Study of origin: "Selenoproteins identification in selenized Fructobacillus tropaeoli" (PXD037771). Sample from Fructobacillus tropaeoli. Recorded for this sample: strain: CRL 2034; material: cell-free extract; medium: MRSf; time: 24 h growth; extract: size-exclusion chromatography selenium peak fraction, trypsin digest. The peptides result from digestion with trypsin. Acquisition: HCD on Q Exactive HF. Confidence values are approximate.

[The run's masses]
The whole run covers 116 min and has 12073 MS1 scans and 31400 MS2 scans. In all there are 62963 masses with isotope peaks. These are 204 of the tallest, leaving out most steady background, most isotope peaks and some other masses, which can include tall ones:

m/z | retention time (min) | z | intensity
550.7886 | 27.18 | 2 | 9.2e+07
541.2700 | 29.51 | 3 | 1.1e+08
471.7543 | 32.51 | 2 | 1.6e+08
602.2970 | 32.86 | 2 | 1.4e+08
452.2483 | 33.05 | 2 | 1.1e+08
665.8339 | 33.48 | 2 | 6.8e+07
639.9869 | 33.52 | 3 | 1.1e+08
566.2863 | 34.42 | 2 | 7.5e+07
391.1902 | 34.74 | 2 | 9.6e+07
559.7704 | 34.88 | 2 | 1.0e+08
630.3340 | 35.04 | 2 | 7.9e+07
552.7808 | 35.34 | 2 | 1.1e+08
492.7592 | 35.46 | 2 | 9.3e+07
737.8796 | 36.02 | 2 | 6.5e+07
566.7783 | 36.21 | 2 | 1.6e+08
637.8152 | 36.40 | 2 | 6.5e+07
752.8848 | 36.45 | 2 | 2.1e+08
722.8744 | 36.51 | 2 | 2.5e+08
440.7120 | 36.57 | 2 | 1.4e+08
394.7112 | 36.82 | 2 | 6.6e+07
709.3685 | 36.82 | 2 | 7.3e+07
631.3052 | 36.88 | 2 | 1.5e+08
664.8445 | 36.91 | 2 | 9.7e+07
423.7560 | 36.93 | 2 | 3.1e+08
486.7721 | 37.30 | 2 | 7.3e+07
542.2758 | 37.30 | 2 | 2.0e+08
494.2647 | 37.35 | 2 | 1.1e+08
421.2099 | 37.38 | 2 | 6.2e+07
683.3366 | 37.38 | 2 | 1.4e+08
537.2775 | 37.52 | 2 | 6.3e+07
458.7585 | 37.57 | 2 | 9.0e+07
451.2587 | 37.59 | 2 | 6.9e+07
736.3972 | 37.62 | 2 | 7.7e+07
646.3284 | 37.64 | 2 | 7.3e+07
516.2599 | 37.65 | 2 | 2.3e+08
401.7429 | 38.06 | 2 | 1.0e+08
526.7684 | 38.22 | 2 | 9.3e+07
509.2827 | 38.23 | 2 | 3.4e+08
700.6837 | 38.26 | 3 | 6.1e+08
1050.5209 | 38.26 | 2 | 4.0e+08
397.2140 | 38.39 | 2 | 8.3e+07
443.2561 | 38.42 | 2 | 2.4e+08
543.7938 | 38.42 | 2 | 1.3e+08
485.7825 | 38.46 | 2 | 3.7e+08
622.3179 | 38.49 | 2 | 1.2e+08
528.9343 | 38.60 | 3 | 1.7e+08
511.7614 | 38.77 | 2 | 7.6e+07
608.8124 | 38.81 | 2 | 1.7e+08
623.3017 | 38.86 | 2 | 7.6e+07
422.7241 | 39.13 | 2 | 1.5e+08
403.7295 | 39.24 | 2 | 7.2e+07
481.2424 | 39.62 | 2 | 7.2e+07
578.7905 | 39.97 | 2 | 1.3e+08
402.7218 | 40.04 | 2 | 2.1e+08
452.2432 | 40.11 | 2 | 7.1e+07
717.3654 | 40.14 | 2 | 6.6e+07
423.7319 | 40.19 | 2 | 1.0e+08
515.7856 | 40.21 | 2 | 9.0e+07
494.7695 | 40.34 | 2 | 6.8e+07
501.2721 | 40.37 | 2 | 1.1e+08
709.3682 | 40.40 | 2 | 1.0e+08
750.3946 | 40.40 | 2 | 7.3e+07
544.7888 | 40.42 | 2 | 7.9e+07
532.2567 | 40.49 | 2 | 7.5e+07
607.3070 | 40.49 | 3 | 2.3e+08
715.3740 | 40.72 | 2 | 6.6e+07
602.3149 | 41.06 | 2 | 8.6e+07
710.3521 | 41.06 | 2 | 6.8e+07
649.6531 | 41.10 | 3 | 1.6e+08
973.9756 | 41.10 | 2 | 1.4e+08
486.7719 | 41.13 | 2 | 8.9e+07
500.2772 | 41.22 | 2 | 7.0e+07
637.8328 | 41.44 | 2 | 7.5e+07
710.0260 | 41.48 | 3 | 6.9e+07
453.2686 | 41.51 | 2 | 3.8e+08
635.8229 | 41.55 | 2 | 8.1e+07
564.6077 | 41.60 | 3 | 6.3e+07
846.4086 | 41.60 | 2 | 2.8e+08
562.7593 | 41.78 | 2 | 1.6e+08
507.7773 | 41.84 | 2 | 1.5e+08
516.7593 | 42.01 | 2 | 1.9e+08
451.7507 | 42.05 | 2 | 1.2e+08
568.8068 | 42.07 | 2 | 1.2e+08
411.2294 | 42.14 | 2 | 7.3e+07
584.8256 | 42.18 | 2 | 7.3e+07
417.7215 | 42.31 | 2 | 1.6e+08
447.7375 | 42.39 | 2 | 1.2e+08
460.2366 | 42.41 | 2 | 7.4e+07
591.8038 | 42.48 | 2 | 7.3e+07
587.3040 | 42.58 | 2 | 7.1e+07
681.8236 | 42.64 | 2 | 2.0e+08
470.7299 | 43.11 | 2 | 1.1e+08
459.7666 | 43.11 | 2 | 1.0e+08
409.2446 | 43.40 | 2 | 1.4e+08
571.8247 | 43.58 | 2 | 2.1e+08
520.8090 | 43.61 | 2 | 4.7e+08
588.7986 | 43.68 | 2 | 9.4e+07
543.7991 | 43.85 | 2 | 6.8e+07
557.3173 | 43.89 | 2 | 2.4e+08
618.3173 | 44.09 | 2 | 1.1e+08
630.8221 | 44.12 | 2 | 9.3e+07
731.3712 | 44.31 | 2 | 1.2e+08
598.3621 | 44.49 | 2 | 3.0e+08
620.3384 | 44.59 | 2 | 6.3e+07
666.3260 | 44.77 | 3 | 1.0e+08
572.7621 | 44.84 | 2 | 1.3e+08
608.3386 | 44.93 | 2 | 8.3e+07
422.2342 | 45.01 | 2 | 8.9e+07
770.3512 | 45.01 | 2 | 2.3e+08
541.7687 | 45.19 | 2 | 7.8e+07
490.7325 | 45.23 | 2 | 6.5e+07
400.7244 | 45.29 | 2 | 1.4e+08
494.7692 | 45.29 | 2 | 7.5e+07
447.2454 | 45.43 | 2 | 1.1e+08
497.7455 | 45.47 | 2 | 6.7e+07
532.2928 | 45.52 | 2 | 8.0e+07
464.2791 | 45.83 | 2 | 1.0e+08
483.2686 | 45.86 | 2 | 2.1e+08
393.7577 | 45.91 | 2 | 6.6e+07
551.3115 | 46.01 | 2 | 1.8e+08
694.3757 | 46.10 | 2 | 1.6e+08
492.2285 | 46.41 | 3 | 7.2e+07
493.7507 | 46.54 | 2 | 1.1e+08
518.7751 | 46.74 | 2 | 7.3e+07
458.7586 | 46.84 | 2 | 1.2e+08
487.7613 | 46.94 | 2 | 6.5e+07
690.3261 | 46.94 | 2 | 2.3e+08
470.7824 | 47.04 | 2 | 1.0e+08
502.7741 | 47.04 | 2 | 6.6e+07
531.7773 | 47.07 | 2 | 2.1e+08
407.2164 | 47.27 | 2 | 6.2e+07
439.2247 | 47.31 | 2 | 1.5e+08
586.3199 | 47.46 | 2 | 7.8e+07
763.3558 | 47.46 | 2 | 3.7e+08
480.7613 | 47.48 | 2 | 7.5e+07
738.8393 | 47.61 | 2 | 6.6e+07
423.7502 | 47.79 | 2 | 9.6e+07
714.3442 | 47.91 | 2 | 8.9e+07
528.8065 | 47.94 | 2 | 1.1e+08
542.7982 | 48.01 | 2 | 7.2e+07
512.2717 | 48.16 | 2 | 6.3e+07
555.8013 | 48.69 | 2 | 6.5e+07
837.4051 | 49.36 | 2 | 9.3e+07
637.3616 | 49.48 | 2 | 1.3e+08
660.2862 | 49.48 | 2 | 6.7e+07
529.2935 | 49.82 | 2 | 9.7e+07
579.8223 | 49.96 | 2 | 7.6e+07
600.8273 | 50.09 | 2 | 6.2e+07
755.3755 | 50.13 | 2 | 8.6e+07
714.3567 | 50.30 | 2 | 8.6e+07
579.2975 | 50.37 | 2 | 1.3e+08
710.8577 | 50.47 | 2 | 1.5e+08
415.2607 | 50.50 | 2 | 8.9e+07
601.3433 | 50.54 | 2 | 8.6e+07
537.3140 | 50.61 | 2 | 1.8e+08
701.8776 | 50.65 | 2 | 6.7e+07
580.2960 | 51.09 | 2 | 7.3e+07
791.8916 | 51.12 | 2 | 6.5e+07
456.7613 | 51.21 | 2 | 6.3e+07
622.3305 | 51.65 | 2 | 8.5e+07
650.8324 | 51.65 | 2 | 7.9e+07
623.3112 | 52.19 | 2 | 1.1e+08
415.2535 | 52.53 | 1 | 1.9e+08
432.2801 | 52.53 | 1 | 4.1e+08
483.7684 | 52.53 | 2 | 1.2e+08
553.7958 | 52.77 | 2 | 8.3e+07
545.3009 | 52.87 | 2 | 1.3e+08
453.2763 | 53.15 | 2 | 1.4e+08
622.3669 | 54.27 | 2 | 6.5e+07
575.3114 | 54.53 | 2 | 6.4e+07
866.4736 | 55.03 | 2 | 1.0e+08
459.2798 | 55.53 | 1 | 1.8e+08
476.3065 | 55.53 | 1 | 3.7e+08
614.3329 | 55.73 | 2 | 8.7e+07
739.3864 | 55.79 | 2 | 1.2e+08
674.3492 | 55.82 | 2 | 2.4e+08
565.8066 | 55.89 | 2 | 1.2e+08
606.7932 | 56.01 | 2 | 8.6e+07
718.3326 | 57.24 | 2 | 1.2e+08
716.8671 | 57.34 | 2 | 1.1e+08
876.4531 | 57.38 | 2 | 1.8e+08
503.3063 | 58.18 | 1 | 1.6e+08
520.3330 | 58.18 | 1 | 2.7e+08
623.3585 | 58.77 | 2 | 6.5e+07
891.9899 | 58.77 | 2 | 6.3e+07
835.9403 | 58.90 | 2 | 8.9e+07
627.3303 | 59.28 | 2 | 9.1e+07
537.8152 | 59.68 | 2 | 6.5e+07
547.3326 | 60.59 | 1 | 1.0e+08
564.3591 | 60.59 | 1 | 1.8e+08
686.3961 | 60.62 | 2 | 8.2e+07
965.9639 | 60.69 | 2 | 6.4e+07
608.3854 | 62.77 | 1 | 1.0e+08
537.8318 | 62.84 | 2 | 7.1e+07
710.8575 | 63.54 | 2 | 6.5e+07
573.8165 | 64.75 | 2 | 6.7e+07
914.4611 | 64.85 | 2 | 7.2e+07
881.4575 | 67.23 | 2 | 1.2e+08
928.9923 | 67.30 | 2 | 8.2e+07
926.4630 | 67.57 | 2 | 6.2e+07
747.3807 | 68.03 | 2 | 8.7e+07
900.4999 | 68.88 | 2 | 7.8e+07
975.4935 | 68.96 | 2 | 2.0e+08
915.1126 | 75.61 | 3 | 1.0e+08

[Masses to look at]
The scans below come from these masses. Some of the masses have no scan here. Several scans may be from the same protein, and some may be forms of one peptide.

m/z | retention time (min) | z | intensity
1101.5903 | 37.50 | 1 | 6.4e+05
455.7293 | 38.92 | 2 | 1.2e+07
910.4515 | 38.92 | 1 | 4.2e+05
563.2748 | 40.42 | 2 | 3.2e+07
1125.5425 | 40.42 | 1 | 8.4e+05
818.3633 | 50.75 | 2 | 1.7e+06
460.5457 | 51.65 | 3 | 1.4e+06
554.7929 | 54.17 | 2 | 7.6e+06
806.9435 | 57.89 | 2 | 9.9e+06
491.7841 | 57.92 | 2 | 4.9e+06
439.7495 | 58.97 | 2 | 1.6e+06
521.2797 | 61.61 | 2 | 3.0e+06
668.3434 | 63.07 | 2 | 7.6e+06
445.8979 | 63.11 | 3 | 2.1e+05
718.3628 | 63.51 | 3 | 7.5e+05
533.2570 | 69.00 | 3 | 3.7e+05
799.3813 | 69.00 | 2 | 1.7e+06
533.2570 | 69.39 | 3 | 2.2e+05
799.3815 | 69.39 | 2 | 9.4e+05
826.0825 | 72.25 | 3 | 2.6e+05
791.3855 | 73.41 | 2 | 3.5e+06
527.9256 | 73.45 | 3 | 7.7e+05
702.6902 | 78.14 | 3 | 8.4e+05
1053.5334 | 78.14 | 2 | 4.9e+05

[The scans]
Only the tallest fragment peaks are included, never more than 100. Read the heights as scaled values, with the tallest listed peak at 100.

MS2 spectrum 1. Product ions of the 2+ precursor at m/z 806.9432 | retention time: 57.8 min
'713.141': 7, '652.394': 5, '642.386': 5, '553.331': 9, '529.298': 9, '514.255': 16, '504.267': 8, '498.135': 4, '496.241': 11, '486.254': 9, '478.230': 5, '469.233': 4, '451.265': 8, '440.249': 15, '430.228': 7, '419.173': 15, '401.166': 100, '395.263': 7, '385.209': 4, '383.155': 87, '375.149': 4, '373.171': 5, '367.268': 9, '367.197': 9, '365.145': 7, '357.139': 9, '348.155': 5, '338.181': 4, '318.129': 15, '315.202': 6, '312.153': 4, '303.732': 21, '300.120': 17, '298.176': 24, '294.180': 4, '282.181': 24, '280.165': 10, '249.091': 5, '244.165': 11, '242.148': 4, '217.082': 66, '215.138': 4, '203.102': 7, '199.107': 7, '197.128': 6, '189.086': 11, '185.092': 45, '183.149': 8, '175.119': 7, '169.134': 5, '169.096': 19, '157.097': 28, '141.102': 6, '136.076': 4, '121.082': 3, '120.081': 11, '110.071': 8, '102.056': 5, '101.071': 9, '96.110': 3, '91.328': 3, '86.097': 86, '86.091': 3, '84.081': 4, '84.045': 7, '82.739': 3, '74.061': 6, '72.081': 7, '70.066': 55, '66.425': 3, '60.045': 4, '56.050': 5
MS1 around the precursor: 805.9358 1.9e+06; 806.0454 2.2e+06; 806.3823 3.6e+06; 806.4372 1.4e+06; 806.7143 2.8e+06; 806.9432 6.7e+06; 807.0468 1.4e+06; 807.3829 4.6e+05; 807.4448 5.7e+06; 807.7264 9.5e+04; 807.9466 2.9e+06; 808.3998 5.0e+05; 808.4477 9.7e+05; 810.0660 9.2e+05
Proposed peptides: {"SETTIPTIQIVDAPK": "99%"}
Protein: Asparagine--tRNA ligase (asnS, A0A3F3H614)
Interpreted peaks: 60.045 -> a1, 70.066 -> immonium P, 72.081 -> immonium V, 74.061 -> immonium T, 84.045 -> immonium E-H2O, 84.081 -> immonium K-NH3, 86.097 -> immonium L/I, 101.071 -> immonium Q, 102.056 -> immonium E, 141.102 -> internal AP-CO, 169.096 -> internal AP, 185.092 -> internal TT-H2O, 189.086 -> a2, 197.128 -> internal TI-H2O, 199.107 -> internal PT, 203.102 -> internal TT, 215.138 -> internal TI, 217.082 -> b2, 242.148 -> internal IQ, 244.165 -> y2, 298.176 -> y3-NH3, 300.120 -> b3-H2O, 315.202 -> y3, 318.129 -> b3, 401.166 -> b4-H2O, 419.173 -> b4, 430.228 -> y4, 440.249 -> internal PTIQ, 514.255 -> b5-H2O, 529.298 -> y5, 553.331 -> internal PTIQI, 642.386 -> y6

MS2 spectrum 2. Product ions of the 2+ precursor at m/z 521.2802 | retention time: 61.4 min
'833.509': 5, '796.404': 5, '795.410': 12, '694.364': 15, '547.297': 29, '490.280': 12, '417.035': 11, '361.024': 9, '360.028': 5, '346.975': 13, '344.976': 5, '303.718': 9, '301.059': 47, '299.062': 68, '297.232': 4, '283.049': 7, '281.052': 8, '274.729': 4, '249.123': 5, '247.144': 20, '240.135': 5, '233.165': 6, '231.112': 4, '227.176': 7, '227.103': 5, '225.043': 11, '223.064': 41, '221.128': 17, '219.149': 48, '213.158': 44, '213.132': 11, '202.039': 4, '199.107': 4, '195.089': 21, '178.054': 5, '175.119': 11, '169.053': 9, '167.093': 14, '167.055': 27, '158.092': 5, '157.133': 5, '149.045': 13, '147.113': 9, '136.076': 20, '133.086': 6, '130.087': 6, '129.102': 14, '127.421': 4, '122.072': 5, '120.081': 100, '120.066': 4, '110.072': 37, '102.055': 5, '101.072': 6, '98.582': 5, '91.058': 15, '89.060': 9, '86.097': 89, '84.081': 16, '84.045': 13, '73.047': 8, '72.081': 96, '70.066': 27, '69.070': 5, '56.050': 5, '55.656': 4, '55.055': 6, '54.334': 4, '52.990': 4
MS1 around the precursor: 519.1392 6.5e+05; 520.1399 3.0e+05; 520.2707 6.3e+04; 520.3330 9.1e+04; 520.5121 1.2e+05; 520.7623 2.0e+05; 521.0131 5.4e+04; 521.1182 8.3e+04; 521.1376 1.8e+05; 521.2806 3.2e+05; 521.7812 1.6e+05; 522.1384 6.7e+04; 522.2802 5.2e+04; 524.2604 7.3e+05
Proposed peptides: {"VFTFGPAFR": "99%"}
Protein: Asparagine--tRNA ligase (asnS, A0A3F3H614)
Interpreted peaks: 70.066 -> immonium P, 72.081 -> immonium V, 120.081 -> immonium F, 158.092 -> y1-NH3, 175.119 -> y1, 219.149 -> a2, 247.144 -> b2, 490.280 -> y4, 547.297 -> y5, 694.364 -> y6, 795.410 -> y7

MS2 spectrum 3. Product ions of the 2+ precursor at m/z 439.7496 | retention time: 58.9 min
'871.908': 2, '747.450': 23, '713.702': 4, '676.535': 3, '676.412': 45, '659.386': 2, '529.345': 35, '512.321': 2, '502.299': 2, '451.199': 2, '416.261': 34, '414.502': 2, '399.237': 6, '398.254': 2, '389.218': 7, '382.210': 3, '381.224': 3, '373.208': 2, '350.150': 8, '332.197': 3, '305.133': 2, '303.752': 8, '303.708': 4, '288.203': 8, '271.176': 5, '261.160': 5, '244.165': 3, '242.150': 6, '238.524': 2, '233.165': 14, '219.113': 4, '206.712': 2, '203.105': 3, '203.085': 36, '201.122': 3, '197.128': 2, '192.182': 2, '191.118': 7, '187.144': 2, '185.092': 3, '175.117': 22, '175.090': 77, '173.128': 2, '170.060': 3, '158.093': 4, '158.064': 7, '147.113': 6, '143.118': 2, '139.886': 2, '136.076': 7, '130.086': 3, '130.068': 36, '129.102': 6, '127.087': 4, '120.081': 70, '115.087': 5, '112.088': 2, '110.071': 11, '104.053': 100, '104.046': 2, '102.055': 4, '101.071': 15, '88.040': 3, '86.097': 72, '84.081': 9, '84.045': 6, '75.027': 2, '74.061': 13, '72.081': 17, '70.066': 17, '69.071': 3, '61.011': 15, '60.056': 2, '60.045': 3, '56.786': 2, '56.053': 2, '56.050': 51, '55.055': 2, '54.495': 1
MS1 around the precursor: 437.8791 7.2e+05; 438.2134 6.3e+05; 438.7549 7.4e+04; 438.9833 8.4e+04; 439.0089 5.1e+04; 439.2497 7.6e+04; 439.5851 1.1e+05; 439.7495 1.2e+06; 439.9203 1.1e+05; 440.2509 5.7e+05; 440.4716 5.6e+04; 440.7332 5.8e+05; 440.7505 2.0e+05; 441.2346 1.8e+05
Proposed peptides: {"MAFLQLR": "99%"}
Protein: Asparagine--tRNA ligase (asnS, A0A3F3H614)
Interpreted peaks: 84.045 -> immonium Q-NH3, 86.097 -> immonium L/I, 101.071 -> immonium Q, 104.053 -> immonium M, 112.088 -> immonium R-NH3, 120.081 -> immonium F, 158.093 -> y1-NH3, 175.090 -> a2, 175.117 -> y1, 191.118 -> internal AF-CO, 203.085 -> b2, 219.113 -> internal AF, 233.165 -> internal FL-CO, 242.150 -> internal LQ, 261.160 -> internal FL, 271.176 -> y2-NH3, 288.203 -> y2, 332.197 -> internal AFL, 350.150 -> b3, 389.218 -> internal FLQ, 398.254 -> y3-H2O, 399.237 -> y3-NH3, 416.261 -> y3, 502.299 -> internal FLQL, 512.321 -> y4-NH3, 529.345 -> y4, 659.386 -> y5-NH3, 676.412 -> y5, 747.450 -> y6

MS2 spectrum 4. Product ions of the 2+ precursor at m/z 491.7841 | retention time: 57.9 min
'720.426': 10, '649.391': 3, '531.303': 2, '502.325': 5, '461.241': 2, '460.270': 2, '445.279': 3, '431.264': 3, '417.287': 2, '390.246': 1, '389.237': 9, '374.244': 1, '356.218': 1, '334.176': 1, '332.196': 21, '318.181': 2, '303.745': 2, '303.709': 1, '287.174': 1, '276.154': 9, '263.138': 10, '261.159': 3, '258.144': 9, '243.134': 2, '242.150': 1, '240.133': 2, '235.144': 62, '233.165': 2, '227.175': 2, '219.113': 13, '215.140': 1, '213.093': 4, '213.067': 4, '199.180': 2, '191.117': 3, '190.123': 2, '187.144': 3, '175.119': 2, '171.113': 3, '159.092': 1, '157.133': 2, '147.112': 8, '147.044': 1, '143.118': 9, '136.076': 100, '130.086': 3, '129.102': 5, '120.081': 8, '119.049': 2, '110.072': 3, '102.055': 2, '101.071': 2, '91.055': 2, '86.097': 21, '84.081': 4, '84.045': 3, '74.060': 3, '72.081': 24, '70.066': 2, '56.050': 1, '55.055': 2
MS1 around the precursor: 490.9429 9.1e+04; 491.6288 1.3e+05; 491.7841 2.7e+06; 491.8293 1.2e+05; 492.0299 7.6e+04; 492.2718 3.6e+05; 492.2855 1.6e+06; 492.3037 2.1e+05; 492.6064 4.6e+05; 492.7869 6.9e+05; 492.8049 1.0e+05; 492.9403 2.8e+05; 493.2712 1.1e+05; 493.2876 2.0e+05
Proposed peptides: {"YVAFLIEK": "99%"}
Protein: Asparagine--tRNA ligase (asnS, A0A3F3H614)
Interpreted peaks: 72.081 -> immonium V, 84.045 -> immonium E-H2O, 84.081 -> immonium K-NH3, 86.097 -> immonium L/I, 102.055 -> immonium E, 120.081 -> immonium F, 129.102 -> y1-H2O, 130.086 -> y1-NH3, 136.076 -> immonium Y, 143.118 -> internal VA-CO, 147.112 -> y1, 171.113 -> internal VA, 191.117 -> internal AF-CO, 199.180 -> internal LI-CO, 215.140 -> internal IE-CO, 219.113 -> internal AF, 227.175 -> internal LI, 233.165 -> internal FL-CO, 235.144 -> a2, 243.134 -> internal IE, 258.144 -> y2-H2O, 261.159 -> internal FL, 263.138 -> b2, 276.154 -> y2, 318.181 -> internal VAF, 332.196 -> internal AFL, 334.176 -> b3, 356.218 -> internal LIE, 374.244 -> internal FLI, 389.237 -> y3, 431.264 -> internal VAFL, 445.279 -> internal AFLI, 502.325 -> y4, 649.391 -> y5, 720.426 -> y6

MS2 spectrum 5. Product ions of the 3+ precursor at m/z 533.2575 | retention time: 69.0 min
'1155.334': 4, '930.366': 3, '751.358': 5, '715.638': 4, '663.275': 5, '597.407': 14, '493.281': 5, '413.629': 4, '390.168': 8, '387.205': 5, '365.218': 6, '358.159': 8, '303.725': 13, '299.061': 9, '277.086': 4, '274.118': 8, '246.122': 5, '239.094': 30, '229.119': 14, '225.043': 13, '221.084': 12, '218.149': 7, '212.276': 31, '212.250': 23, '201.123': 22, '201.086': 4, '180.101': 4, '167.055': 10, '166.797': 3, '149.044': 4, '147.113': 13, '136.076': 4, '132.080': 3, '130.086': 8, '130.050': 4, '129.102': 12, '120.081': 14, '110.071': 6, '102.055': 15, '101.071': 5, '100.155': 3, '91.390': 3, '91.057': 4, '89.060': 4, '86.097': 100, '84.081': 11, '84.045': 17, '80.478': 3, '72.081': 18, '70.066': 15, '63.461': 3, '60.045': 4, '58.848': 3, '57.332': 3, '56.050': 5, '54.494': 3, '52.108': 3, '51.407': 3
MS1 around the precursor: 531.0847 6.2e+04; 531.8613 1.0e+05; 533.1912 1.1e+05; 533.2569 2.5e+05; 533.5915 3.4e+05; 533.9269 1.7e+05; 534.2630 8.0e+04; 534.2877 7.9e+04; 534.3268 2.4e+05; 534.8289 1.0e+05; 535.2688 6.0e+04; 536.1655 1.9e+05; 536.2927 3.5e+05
Proposed peptides: {"SWLM(+15.99)ELAEEQFAK": "99%"}
Protein: 6-phosphogluconate dehydrogenase (FTRO_0030920, A0A3F3H2I4)
Interpreted peaks: 60.045 -> a1, 84.045 -> immonium E-H2O, 84.081 -> immonium K-NH3, 86.097 -> immonium L/I, 101.071 -> immonium Q, 102.055 -> immonium E, 120.081 -> immonium F, 129.102 -> y1-H2O, 130.086 -> y1-NH3, 147.113 -> y1, 201.123 -> y2-NH3, 218.149 -> y2, 246.122 -> a2, 274.118 -> b2, 365.218 -> y3, 387.205 -> b3, 390.168 -> internal LM(+15.99)E, 493.281 -> y4, 663.275 -> b5, 751.358 -> y6

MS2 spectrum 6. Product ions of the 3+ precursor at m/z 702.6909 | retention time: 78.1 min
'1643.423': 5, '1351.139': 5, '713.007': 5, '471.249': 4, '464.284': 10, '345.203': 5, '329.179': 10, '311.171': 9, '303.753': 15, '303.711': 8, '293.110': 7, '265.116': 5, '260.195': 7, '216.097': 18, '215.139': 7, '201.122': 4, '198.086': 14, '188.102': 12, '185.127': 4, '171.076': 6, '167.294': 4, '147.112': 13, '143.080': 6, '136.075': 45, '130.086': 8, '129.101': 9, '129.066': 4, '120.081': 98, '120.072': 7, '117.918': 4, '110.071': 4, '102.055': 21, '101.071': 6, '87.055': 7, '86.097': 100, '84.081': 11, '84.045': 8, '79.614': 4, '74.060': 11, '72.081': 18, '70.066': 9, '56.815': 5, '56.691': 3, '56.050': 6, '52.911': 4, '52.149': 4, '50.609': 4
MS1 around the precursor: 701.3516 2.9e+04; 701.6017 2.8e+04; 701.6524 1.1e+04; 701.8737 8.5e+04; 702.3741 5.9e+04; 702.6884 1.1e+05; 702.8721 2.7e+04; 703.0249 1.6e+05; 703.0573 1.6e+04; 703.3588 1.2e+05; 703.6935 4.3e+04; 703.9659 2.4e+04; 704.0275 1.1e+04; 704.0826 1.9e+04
Proposed peptides: {"NTLIAATYEFFNQEGFIK": "90%"}
Protein: Asparagine--tRNA ligase (asnS, A0A3F3H614)
Interpreted peaks: 74.060 -> y1++, 84.045 -> immonium E-H2O, 84.081 -> immonium K-NH3, 86.097 -> immonium L/I, 87.055 -> a1, 101.071 -> immonium Q, 102.055 -> immonium E, 120.081 -> immonium F, 129.101 -> y1-H2O, 130.086 -> y1-NH3, 136.075 -> immonium Y, 143.080 -> internal AA, 147.112 -> y1, 185.127 -> internal IA, 188.102 -> a2, 198.086 -> b2-H2O, 215.139 -> internal TL, 216.097 -> b2, 260.195 -> y2, 265.116 -> internal TY, 293.110 -> internal YE, 311.171 -> b3-H2O, 329.179 -> b3, 464.284 -> y4

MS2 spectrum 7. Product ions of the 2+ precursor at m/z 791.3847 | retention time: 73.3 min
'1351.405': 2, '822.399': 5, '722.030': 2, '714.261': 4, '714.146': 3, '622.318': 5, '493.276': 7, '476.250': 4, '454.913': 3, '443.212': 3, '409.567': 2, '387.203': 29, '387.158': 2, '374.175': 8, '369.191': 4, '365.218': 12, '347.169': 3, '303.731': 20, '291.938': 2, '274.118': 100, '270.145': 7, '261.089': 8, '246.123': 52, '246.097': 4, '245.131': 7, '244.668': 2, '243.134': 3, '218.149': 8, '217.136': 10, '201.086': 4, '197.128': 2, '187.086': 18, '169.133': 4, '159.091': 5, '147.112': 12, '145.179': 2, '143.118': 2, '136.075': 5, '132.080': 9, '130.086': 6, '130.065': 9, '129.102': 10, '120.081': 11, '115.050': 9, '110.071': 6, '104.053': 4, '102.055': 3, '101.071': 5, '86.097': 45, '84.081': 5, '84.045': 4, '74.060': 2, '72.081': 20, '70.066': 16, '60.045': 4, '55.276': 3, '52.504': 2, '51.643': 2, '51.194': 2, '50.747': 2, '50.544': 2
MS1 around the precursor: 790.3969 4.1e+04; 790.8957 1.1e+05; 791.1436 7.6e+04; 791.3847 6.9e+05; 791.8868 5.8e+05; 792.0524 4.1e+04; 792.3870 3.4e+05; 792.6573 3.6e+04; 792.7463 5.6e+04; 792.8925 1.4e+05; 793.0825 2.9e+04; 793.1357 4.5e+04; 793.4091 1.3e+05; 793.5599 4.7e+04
Compared with scan 5, this peptide measures about 16.00 Da lighter. Shared peaks include scan 5's b2, b3, y1, y2, y3 and y4.
Proposed peptides: {"SWLMELAEEQFAK": "99%"}
Protein: 6-phosphogluconate dehydrogenase (FTRO_0030920, A0A3F3H2I4)
Interpreted peaks: 60.045 -> a1, 84.045 -> immonium E-H2O, 84.081 -> immonium K-NH3, 86.097 -> immonium L/I, 101.071 -> immonium Q, 102.055 -> immonium E, 104.053 -> immonium M, 120.081 -> immonium F, 129.102 -> y1-H2O, 130.086 -> y1-NH3, 147.112 -> y1, 159.091 -> immonium W, 201.086 -> internal AE, 217.136 -> internal LM-CO, 218.149 -> y2, 243.134 -> internal EL, 245.131 -> internal LM, 246.123 -> a2, 261.089 -> internal ME, 274.118 -> b2, 347.169 -> internal QFA, 365.218 -> y3, 369.191 -> b3-H2O, 374.175 -> internal LME, 387.203 -> b3, 443.212 -> internal ELAE, 476.250 -> y4-NH3, 493.276 -> y4, 622.318 -> y5, 822.399 -> y7

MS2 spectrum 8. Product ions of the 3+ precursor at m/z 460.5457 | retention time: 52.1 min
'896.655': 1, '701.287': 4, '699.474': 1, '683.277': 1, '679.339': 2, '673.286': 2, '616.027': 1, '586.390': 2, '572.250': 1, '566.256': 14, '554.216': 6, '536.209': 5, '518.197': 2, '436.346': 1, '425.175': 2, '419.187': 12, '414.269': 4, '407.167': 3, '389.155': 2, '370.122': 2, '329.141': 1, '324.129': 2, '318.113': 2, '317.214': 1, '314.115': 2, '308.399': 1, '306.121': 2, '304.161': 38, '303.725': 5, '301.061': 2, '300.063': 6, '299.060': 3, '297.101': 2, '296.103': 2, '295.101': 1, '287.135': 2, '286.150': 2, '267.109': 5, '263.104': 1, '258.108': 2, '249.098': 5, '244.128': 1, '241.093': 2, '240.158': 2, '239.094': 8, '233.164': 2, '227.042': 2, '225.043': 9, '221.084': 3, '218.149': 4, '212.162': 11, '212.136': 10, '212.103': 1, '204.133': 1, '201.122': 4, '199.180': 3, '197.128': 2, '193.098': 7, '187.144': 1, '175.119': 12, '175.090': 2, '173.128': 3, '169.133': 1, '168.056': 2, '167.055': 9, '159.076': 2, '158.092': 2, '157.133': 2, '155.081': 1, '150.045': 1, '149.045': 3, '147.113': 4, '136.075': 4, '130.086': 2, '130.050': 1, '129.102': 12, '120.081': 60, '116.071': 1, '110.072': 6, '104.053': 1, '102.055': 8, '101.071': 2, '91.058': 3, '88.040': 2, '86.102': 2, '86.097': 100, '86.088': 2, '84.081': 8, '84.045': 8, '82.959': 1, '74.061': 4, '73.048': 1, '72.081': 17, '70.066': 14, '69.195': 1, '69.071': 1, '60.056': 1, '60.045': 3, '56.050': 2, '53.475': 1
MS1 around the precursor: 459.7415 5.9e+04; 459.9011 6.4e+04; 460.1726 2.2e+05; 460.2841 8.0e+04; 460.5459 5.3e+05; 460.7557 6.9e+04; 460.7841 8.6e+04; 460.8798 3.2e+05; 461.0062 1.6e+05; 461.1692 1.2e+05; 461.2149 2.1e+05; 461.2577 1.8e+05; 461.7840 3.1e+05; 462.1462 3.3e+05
Proposed peptides: {"EHGTEFLFDER": "99%"}
Protein: Asparagine--tRNA ligase (asnS, A0A3F3H614)
Interpreted peaks: 74.061 -> immonium T, 84.045 -> immonium E-H2O, 86.097 -> immonium L/I, 88.040 -> immonium D, 102.055 -> a1, 110.072 -> immonium H, 120.081 -> immonium F, 158.092 -> y1-NH3, 159.076 -> internal GT, 175.119 -> y1, 249.098 -> b2-H2O, 263.104 -> internal FD, 267.109 -> b2, 286.150 -> y2-H2O, 287.135 -> y2-NH3, 304.161 -> y2, 306.121 -> b3-H2O, 324.129 -> b3, 407.167 -> b4-H2O, 419.187 -> y3, 425.175 -> b4, 536.209 -> b5-H2O, 554.216 -> b5, 566.256 -> y4, 679.339 -> y5, 683.277 -> b6-H2O, 701.287 -> b6

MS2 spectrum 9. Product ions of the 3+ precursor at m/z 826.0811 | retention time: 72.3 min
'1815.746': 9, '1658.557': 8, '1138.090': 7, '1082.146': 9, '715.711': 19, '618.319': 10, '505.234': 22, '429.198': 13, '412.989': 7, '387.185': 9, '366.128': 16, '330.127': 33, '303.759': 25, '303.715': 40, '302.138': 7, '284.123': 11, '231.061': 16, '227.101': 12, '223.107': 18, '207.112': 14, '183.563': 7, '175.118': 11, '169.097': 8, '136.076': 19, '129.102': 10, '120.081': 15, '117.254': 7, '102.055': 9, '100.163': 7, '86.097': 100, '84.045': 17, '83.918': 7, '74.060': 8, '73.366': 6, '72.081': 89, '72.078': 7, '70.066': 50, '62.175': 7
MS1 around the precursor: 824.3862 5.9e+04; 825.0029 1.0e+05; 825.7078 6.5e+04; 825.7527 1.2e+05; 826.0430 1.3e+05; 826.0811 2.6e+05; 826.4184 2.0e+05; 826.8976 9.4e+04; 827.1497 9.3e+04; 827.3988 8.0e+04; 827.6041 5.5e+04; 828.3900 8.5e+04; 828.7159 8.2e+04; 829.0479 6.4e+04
Proposed peptides: {"DDVVISADLLAPEGYGEIIGGSER with an M+1 precursor": "90%"}
Protein: Asparagine--tRNA ligase (asnS, A0A3F3H614)
Interpreted peaks: 70.066 -> immonium P, 72.081 -> immonium V, 84.045 -> immonium E-H2O, 86.097 -> immonium L/I, 102.055 -> immonium E, 136.076 -> immonium Y, 169.097 -> internal AP, 175.118 -> y1, 227.101 -> internal PE, 231.061 -> b2, 284.123 -> internal PEG, 330.127 -> b3, 387.185 -> internal ISAD, 429.198 -> b4, 505.234 -> y5, 618.319 -> y6

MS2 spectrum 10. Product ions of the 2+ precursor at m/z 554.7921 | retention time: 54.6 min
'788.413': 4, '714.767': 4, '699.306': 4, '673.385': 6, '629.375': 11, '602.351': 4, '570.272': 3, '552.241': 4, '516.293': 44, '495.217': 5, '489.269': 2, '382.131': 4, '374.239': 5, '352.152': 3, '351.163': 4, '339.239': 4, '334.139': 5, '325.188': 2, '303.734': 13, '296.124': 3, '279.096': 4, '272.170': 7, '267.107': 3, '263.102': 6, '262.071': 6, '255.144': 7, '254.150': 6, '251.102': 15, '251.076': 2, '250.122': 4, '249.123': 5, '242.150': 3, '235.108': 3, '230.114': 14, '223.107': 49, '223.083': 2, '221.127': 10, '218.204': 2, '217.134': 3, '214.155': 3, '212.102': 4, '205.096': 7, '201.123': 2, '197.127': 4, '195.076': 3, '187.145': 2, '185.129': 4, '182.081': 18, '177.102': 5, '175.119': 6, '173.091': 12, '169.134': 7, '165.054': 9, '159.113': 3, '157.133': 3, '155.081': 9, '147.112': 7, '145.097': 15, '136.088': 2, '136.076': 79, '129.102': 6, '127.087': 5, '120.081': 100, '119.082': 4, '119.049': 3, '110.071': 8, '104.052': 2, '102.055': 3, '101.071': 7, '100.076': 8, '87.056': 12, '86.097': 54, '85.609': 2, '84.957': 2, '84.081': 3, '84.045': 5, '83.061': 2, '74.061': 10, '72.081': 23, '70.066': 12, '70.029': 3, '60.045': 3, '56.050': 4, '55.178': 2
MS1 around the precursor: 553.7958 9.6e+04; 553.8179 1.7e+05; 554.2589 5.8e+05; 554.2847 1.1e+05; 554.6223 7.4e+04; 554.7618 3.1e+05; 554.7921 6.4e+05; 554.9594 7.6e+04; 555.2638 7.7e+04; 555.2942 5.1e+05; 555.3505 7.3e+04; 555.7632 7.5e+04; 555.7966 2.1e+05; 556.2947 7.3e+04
Proposed peptides: {"SYTQLPFPR": "98%"}
Protein: Asparagine--tRNA ligase (asnS, A0A3F3H614)
Interpreted peaks: 60.045 -> a1, 70.066 -> immonium P, 74.061 -> immonium T, 84.045 -> immonium Q-NH3, 86.097 -> immonium L/I, 101.071 -> immonium Q, 120.081 -> immonium F, 136.076 -> immonium Y, 175.119 -> y1, 212.102 -> internal TQ-H2O, 214.155 -> internal QL-CO, 223.107 -> a2, 230.114 -> internal TQ, 242.150 -> internal QL, 251.102 -> b2, 255.144 -> y2-NH3, 272.170 -> y2, 334.139 -> b3-H2O, 352.152 -> b3, 516.293 -> y4, 629.375 -> y5

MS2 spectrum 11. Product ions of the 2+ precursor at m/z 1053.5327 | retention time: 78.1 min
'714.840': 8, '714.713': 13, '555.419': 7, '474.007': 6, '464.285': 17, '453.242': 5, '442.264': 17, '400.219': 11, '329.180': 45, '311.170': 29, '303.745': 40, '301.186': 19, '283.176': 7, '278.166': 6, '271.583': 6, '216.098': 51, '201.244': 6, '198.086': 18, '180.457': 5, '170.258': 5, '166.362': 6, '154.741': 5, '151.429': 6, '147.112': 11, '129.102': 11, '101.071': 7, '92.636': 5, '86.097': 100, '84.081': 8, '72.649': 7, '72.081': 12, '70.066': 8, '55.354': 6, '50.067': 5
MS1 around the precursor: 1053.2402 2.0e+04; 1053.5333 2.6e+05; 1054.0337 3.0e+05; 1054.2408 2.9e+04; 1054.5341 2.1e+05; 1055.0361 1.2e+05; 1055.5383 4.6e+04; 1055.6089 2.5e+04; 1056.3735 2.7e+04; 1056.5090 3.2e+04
Same neutral mass as scan 6, at another charge and at about the same time. Shared peaks include that scan's b2, b3, y1 and y4.
Proposed peptides: {"NTLIAATYEFFNQEGFIK": "90%"}
Protein: Asparagine--tRNA ligase (asnS, A0A3F3H614)
Interpreted peaks: 84.081 -> immonium K-NH3, 86.097 -> immonium L/I, 101.071 -> immonium Q, 129.102 -> y1-H2O, 147.112 -> y1, 198.086 -> b2-H2O, 216.098 -> b2, 301.186 -> a3, 311.170 -> b3-H2O, 329.180 -> b3, 442.264 -> b4, 464.285 -> y4

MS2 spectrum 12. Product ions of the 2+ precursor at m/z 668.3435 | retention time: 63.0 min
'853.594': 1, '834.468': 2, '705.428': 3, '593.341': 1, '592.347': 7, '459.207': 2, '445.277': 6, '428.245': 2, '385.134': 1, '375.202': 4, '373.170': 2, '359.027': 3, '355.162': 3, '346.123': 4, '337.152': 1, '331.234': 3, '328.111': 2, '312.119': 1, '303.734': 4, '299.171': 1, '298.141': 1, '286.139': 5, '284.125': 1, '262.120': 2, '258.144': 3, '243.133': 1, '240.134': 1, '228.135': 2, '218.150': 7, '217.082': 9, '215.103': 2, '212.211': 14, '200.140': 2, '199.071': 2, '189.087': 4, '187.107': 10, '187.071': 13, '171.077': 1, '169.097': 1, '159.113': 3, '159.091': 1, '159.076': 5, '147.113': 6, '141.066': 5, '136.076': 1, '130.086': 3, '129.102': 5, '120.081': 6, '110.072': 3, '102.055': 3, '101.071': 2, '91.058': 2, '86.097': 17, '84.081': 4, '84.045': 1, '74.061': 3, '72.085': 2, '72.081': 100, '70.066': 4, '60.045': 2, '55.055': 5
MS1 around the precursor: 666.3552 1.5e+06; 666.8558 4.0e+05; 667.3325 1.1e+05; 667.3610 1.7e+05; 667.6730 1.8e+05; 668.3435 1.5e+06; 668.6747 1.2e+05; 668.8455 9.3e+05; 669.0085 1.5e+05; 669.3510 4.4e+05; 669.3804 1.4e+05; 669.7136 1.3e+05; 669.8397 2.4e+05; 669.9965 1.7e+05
Proposed peptides: {"ADVSEELFNLAK": "99%"}
Protein: Asparagine--tRNA ligase (asnS, A0A3F3H614)
Interpreted peaks: 60.045 -> immonium S, 72.081 -> immonium V, 84.045 -> immonium E-H2O, 84.081 -> immonium K-NH3, 86.097 -> immonium L/I, 102.055 -> immonium E, 120.081 -> immonium F, 129.102 -> y1-H2O, 130.086 -> y1-NH3, 147.113 -> y1, 159.076 -> a2, 159.113 -> internal VS-CO, 169.097 -> internal VS-H2O, 187.071 -> b2, 187.107 -> internal VS, 189.087 -> internal SE-CO, 199.071 -> internal SE-H2O, 200.140 -> y2-H2O, 215.103 -> internal DV, 217.082 -> internal SE, 218.150 -> y2, 228.135 -> internal NL, 243.133 -> internal EL, 258.144 -> a3, 262.120 -> internal FN, 286.139 -> b3, 299.171 -> internal NLA, 328.111 -> internal SEE-H2O, 331.234 -> y3, 346.123 -> internal SEE, 355.162 -> b4-H2O, 373.170 -> b4, 375.202 -> internal LFN, 445.277 -> y4, 459.207 -> internal SEEL, 592.347 -> y5, 705.428 -> y6, 834.468 -> y7

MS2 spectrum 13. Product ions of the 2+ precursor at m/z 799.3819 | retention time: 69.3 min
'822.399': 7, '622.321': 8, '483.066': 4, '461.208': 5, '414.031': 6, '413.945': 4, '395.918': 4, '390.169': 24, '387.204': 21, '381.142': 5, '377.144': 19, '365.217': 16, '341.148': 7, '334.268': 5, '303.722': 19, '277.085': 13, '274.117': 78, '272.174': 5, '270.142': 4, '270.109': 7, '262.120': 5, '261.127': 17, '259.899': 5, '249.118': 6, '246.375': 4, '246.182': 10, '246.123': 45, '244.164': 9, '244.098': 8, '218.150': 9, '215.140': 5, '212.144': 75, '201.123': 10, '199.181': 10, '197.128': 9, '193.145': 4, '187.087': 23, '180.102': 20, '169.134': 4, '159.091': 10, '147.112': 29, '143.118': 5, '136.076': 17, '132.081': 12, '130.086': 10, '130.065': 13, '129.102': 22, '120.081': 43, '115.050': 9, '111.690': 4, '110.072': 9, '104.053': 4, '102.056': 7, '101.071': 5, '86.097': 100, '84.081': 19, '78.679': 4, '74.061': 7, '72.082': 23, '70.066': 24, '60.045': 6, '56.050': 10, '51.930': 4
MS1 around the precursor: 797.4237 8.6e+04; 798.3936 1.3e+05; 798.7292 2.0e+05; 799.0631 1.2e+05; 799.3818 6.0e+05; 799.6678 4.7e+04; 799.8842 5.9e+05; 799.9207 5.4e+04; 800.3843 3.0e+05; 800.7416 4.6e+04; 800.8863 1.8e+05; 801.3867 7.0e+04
Same neutral mass as scan 5, in a different charge state and at about the same time. The peaks in common include that scan's b2, b3, y1, y2 and y3.
Proposed peptides: {"SWLM(+15.99)ELAEEQFAK": "99%"}
Protein: 6-phosphogluconate dehydrogenase (FTRO_0030920, A0A3F3H2I4)
Interpreted peaks: 60.045 -> a1, 84.081 -> immonium K-NH3, 86.097 -> immonium L/I, 101.071 -> immonium Q, 102.056 -> immonium E, 104.053 -> immonium M, 120.081 -> immonium F, 129.102 -> y1-H2O, 130.086 -> y1-NH3, 147.112 -> y1, 159.091 -> immonium W, 201.123 -> y2-NH3, 218.150 -> y2, 246.123 -> a2, 261.127 -> internal LM(+15.99), 274.117 -> b2, 277.085 -> internal M(+15.99)E, 365.217 -> y3, 387.204 -> b3, 390.169 -> internal LM(+15.99)E, 461.208 -> internal M(+15.99)ELA, 622.321 -> y5, 822.399 -> y7

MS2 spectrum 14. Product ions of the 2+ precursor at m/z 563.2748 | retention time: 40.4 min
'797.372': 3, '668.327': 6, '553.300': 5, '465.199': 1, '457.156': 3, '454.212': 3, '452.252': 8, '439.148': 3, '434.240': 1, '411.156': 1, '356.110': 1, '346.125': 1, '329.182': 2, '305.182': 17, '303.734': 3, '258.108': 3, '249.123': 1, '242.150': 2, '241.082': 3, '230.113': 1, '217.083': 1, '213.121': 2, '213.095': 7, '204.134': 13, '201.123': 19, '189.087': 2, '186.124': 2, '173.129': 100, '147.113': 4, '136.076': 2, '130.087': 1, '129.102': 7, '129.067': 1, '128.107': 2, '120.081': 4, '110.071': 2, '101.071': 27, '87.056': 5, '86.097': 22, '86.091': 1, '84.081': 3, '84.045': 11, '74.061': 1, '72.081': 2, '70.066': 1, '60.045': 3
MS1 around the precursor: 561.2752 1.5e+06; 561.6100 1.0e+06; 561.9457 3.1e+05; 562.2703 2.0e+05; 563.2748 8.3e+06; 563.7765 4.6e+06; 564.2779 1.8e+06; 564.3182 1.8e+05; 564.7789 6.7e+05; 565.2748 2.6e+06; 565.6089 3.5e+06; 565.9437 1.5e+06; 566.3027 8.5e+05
Proposed peptides: {"SLQEDTFTGK": "99%"}
Protein: 6-phosphogluconate dehydrogenase (FTRO_0030920, A0A3F3H2I4)
Interpreted peaks: 60.045 -> a1, 74.061 -> immonium T, 84.045 -> immonium E-H2O, 84.081 -> immonium K-NH3, 86.097 -> immonium L/I, 101.071 -> immonium Q, 120.081 -> immonium F, 129.102 -> y1-H2O, 130.087 -> y1-NH3, 147.113 -> y1, 173.129 -> a2, 186.124 -> y2-H2O, 189.087 -> internal DT-CO, 201.123 -> b2, 204.134 -> y2, 217.083 -> internal DT, 230.113 -> internal QE-CO, 242.150 -> internal LQ, 249.123 -> internal TF, 258.108 -> internal QE, 305.182 -> y3, 329.182 -> b3, 346.125 -> internal EDT, 434.240 -> y4-H2O, 452.252 -> y4, 454.212 -> y8-H2O++, 465.199 -> internal DTFT, 553.300 -> y5, 668.327 -> y6, 797.372 -> y7

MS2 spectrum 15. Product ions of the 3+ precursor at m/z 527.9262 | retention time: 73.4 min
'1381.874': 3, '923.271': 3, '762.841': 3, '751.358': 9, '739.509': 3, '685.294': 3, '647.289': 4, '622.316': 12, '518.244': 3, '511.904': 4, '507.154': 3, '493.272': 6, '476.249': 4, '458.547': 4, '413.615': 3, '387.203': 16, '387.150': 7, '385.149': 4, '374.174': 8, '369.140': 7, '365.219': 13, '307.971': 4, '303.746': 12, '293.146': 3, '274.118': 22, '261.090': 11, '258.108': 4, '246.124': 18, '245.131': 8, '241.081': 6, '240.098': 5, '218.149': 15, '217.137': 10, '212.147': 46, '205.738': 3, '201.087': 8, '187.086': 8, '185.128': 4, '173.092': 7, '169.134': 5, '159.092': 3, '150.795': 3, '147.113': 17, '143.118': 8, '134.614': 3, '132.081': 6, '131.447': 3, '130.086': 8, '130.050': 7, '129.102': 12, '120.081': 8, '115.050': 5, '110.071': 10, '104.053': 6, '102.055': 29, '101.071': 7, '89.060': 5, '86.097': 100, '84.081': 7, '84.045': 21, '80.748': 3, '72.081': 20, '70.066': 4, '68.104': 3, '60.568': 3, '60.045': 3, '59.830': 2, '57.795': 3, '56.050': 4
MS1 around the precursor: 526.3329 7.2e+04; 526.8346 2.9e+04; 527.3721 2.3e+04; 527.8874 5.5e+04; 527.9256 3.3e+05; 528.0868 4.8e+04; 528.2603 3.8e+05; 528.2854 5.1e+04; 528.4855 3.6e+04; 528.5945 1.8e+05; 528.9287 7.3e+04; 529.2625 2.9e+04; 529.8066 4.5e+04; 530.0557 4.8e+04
Same neutral mass as scan 7, at another charge and at about the same time. Recurring here: scan 7's b2, b3, y1, y2, y3, y4 and y5.
Proposed peptides: {"SWLMELAEEQFAK": "99%"}
Protein: 6-phosphogluconate dehydrogenase (FTRO_0030920, A0A3F3H2I4)
Interpreted peaks: 60.045 -> a1, 84.045 -> immonium E-H2O, 84.081 -> immonium K-NH3, 86.097 -> immonium L/I, 101.071 -> immonium Q, 102.055 -> immonium E, 104.053 -> immonium M, 120.081 -> immonium F, 129.102 -> y1-H2O, 130.086 -> y1-NH3, 147.113 -> y1, 159.092 -> immonium W, 173.092 -> internal AE-CO, 185.128 -> internal LA, 201.087 -> internal AE, 217.137 -> internal LM-CO, 218.149 -> y2, 240.098 -> internal EQ-H2O, 245.131 -> internal LM, 246.124 -> a2, 258.108 -> internal EQ, 261.090 -> internal ME, 274.118 -> b2, 365.219 -> y3, 369.140 -> internal EEQ-H2O, 374.174 -> internal LME, 387.150 -> internal EEQ, 387.203 -> b3, 476.249 -> y4-NH3, 493.272 -> y4, 518.244 -> b4, 622.316 -> y5, 647.289 -> b5, 751.358 -> y6

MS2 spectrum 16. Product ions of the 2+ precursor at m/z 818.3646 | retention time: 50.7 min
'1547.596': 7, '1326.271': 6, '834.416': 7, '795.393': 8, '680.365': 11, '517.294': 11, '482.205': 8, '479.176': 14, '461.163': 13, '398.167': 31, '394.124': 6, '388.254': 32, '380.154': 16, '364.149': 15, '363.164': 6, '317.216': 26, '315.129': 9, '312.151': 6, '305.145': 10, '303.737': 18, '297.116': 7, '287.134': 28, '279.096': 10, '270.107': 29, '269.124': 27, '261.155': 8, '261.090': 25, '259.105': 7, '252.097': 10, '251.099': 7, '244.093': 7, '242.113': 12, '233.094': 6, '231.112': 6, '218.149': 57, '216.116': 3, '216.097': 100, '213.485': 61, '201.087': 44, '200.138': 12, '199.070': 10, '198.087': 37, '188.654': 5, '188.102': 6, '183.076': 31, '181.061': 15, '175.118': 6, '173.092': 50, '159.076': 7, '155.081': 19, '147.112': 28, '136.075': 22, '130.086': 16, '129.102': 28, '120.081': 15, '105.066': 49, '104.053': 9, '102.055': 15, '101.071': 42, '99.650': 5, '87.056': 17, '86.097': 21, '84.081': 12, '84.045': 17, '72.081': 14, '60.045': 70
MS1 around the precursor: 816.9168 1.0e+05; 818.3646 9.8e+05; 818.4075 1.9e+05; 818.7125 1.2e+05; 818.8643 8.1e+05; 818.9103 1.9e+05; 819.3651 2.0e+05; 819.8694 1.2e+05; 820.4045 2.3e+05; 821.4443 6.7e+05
Proposed peptides: {"EASQFDYDYEAVAK": "99%"}
Protein: 6-phosphogluconate dehydrogenase (FTRO_0030920, A0A3F3H2I4)
Interpreted peaks: 60.045 -> immonium S, 72.081 -> immonium V, 84.045 -> immonium E-H2O, 84.081 -> immonium K-NH3, 101.071 -> immonium Q, 102.055 -> a1, 120.081 -> immonium F, 129.102 -> y1-H2O, 130.086 -> y1-NH3, 136.075 -> immonium Y, 147.112 -> y1, 173.092 -> a2, 183.076 -> b2-H2O, 200.138 -> y2-H2O, 201.087 -> b2, 218.149 -> y2, 269.124 -> internal ASQ-H2O, 270.107 -> b3-H2O, 287.134 -> internal ASQ, 317.216 -> y3, 363.164 -> internal SQF, 364.149 -> internal YEA, 388.254 -> y4, 394.124 -> internal DYD, 398.167 -> b4-H2O, 479.176 -> internal DYEA, 517.294 -> y5, 680.365 -> y6, 795.393 -> y7

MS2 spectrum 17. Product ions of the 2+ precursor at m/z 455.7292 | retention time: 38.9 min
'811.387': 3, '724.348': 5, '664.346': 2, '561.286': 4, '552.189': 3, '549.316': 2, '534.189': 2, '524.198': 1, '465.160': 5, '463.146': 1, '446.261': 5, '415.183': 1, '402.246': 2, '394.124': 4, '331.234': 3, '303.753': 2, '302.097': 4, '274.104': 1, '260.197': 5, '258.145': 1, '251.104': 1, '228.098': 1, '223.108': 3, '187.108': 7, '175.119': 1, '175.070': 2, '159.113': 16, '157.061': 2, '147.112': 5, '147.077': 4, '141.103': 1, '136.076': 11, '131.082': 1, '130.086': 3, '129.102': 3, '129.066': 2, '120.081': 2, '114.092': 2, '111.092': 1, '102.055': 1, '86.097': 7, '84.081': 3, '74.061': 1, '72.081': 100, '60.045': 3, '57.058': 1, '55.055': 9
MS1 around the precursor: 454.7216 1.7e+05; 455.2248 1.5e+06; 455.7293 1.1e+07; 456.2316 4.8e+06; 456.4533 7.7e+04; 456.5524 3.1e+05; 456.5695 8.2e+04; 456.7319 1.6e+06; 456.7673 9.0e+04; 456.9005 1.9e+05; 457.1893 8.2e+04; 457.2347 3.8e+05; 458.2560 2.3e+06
Proposed peptides: {"VSYDDAIK": "99%"}
Protein: a variant or close relative of Asparagine--tRNA ligase (asnS, A0A3F3H614)
Interpreted peaks: 60.045 -> immonium S, 72.081 -> immonium V, 84.081 -> immonium K-NH3, 86.097 -> immonium L/I, 129.102 -> y1-H2O, 130.086 -> y1-NH3, 136.076 -> immonium Y, 147.112 -> y1, 159.113 -> a2, 187.108 -> b2, 223.108 -> internal SY-CO, 251.104 -> internal SY, 260.197 -> y2, 302.097 -> internal DDA, 331.234 -> y3, 394.124 -> internal YDD, 415.183 -> internal DDAI, 446.261 -> y4, 465.160 -> internal YDDA, 561.286 -> y5, 724.348 -> y6, 811.387 -> y7

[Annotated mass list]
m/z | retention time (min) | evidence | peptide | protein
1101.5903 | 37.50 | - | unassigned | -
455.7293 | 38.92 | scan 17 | VSYDDAIK | a variant or close relative of asnS
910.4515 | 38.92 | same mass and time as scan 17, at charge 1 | VSYDDAIK | a variant or close relative of asnS
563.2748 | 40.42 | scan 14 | SLQEDTFTGK | 6-phosphogluconate dehydrogenase (A0A3F3H2I4)
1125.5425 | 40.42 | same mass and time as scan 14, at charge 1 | SLQEDTFTGK | 6-phosphogluconate dehydrogenase (A0A3F3H2I4)
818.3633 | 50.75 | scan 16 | EASQFDYDYEAVAK | 6-phosphogluconate dehydrogenase (A0A3F3H2I4)
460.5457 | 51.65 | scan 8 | EHGTEFLFDER | asnS
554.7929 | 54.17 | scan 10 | SYTQLPFPR | asnS
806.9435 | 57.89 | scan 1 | SETTIPTIQIVDAPK | asnS
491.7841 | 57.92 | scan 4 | YVAFLIEK | asnS
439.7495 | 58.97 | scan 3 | MAFLQLR | asnS
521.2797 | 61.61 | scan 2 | VFTFGPAFR | asnS
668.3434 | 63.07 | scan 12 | ADVSEELFNLAK | asnS
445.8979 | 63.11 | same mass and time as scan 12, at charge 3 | ADVSEELFNLAK | asnS
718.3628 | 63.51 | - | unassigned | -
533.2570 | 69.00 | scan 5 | SWLM(+15.99)ELAEEQFAK | 6-phosphogluconate dehydrogenase (A0A3F3H2I4)
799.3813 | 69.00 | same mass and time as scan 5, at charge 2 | SWLM(+15.99)ELAEEQFAK | 6-phosphogluconate dehydrogenase (A0A3F3H2I4)
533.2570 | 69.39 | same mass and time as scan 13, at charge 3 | SWLM(+15.99)ELAEEQFAK | 6-phosphogluconate dehydrogenase (A0A3F3H2I4)
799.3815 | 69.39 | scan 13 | SWLM(+15.99)ELAEEQFAK | 6-phosphogluconate dehydrogenase (A0A3F3H2I4)
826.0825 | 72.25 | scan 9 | DDVVISADLLAPEGYGEIIGGSER with an M+1 precursor | asnS
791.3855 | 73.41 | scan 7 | SWLMELAEEQFAK | 6-phosphogluconate dehydrogenase (A0A3F3H2I4)
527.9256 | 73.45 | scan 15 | SWLMELAEEQFAK | 6-phosphogluconate dehydrogenase (A0A3F3H2I4)
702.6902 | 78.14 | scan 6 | NTLIAATYEFFNQEGFIK | asnS
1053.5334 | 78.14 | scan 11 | NTLIAATYEFFNQEGFIK | asnS

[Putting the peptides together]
- Scans 1, 2, 3, 4, 6, 8, 9, 10, 11, 12 and 17: 10 peptides of Asparagine--tRNA ligase (asnS, A0A3F3H614) or of its close relatives.
- Scans 5, 7, 13, 14, 15 and 16: 3 peptides of 6-phosphogluconate dehydrogenase (FTRO_0030920, A0A3F3H2I4). These scans cover residues 196-209, 219-231 and 275-284 of its 302 residues.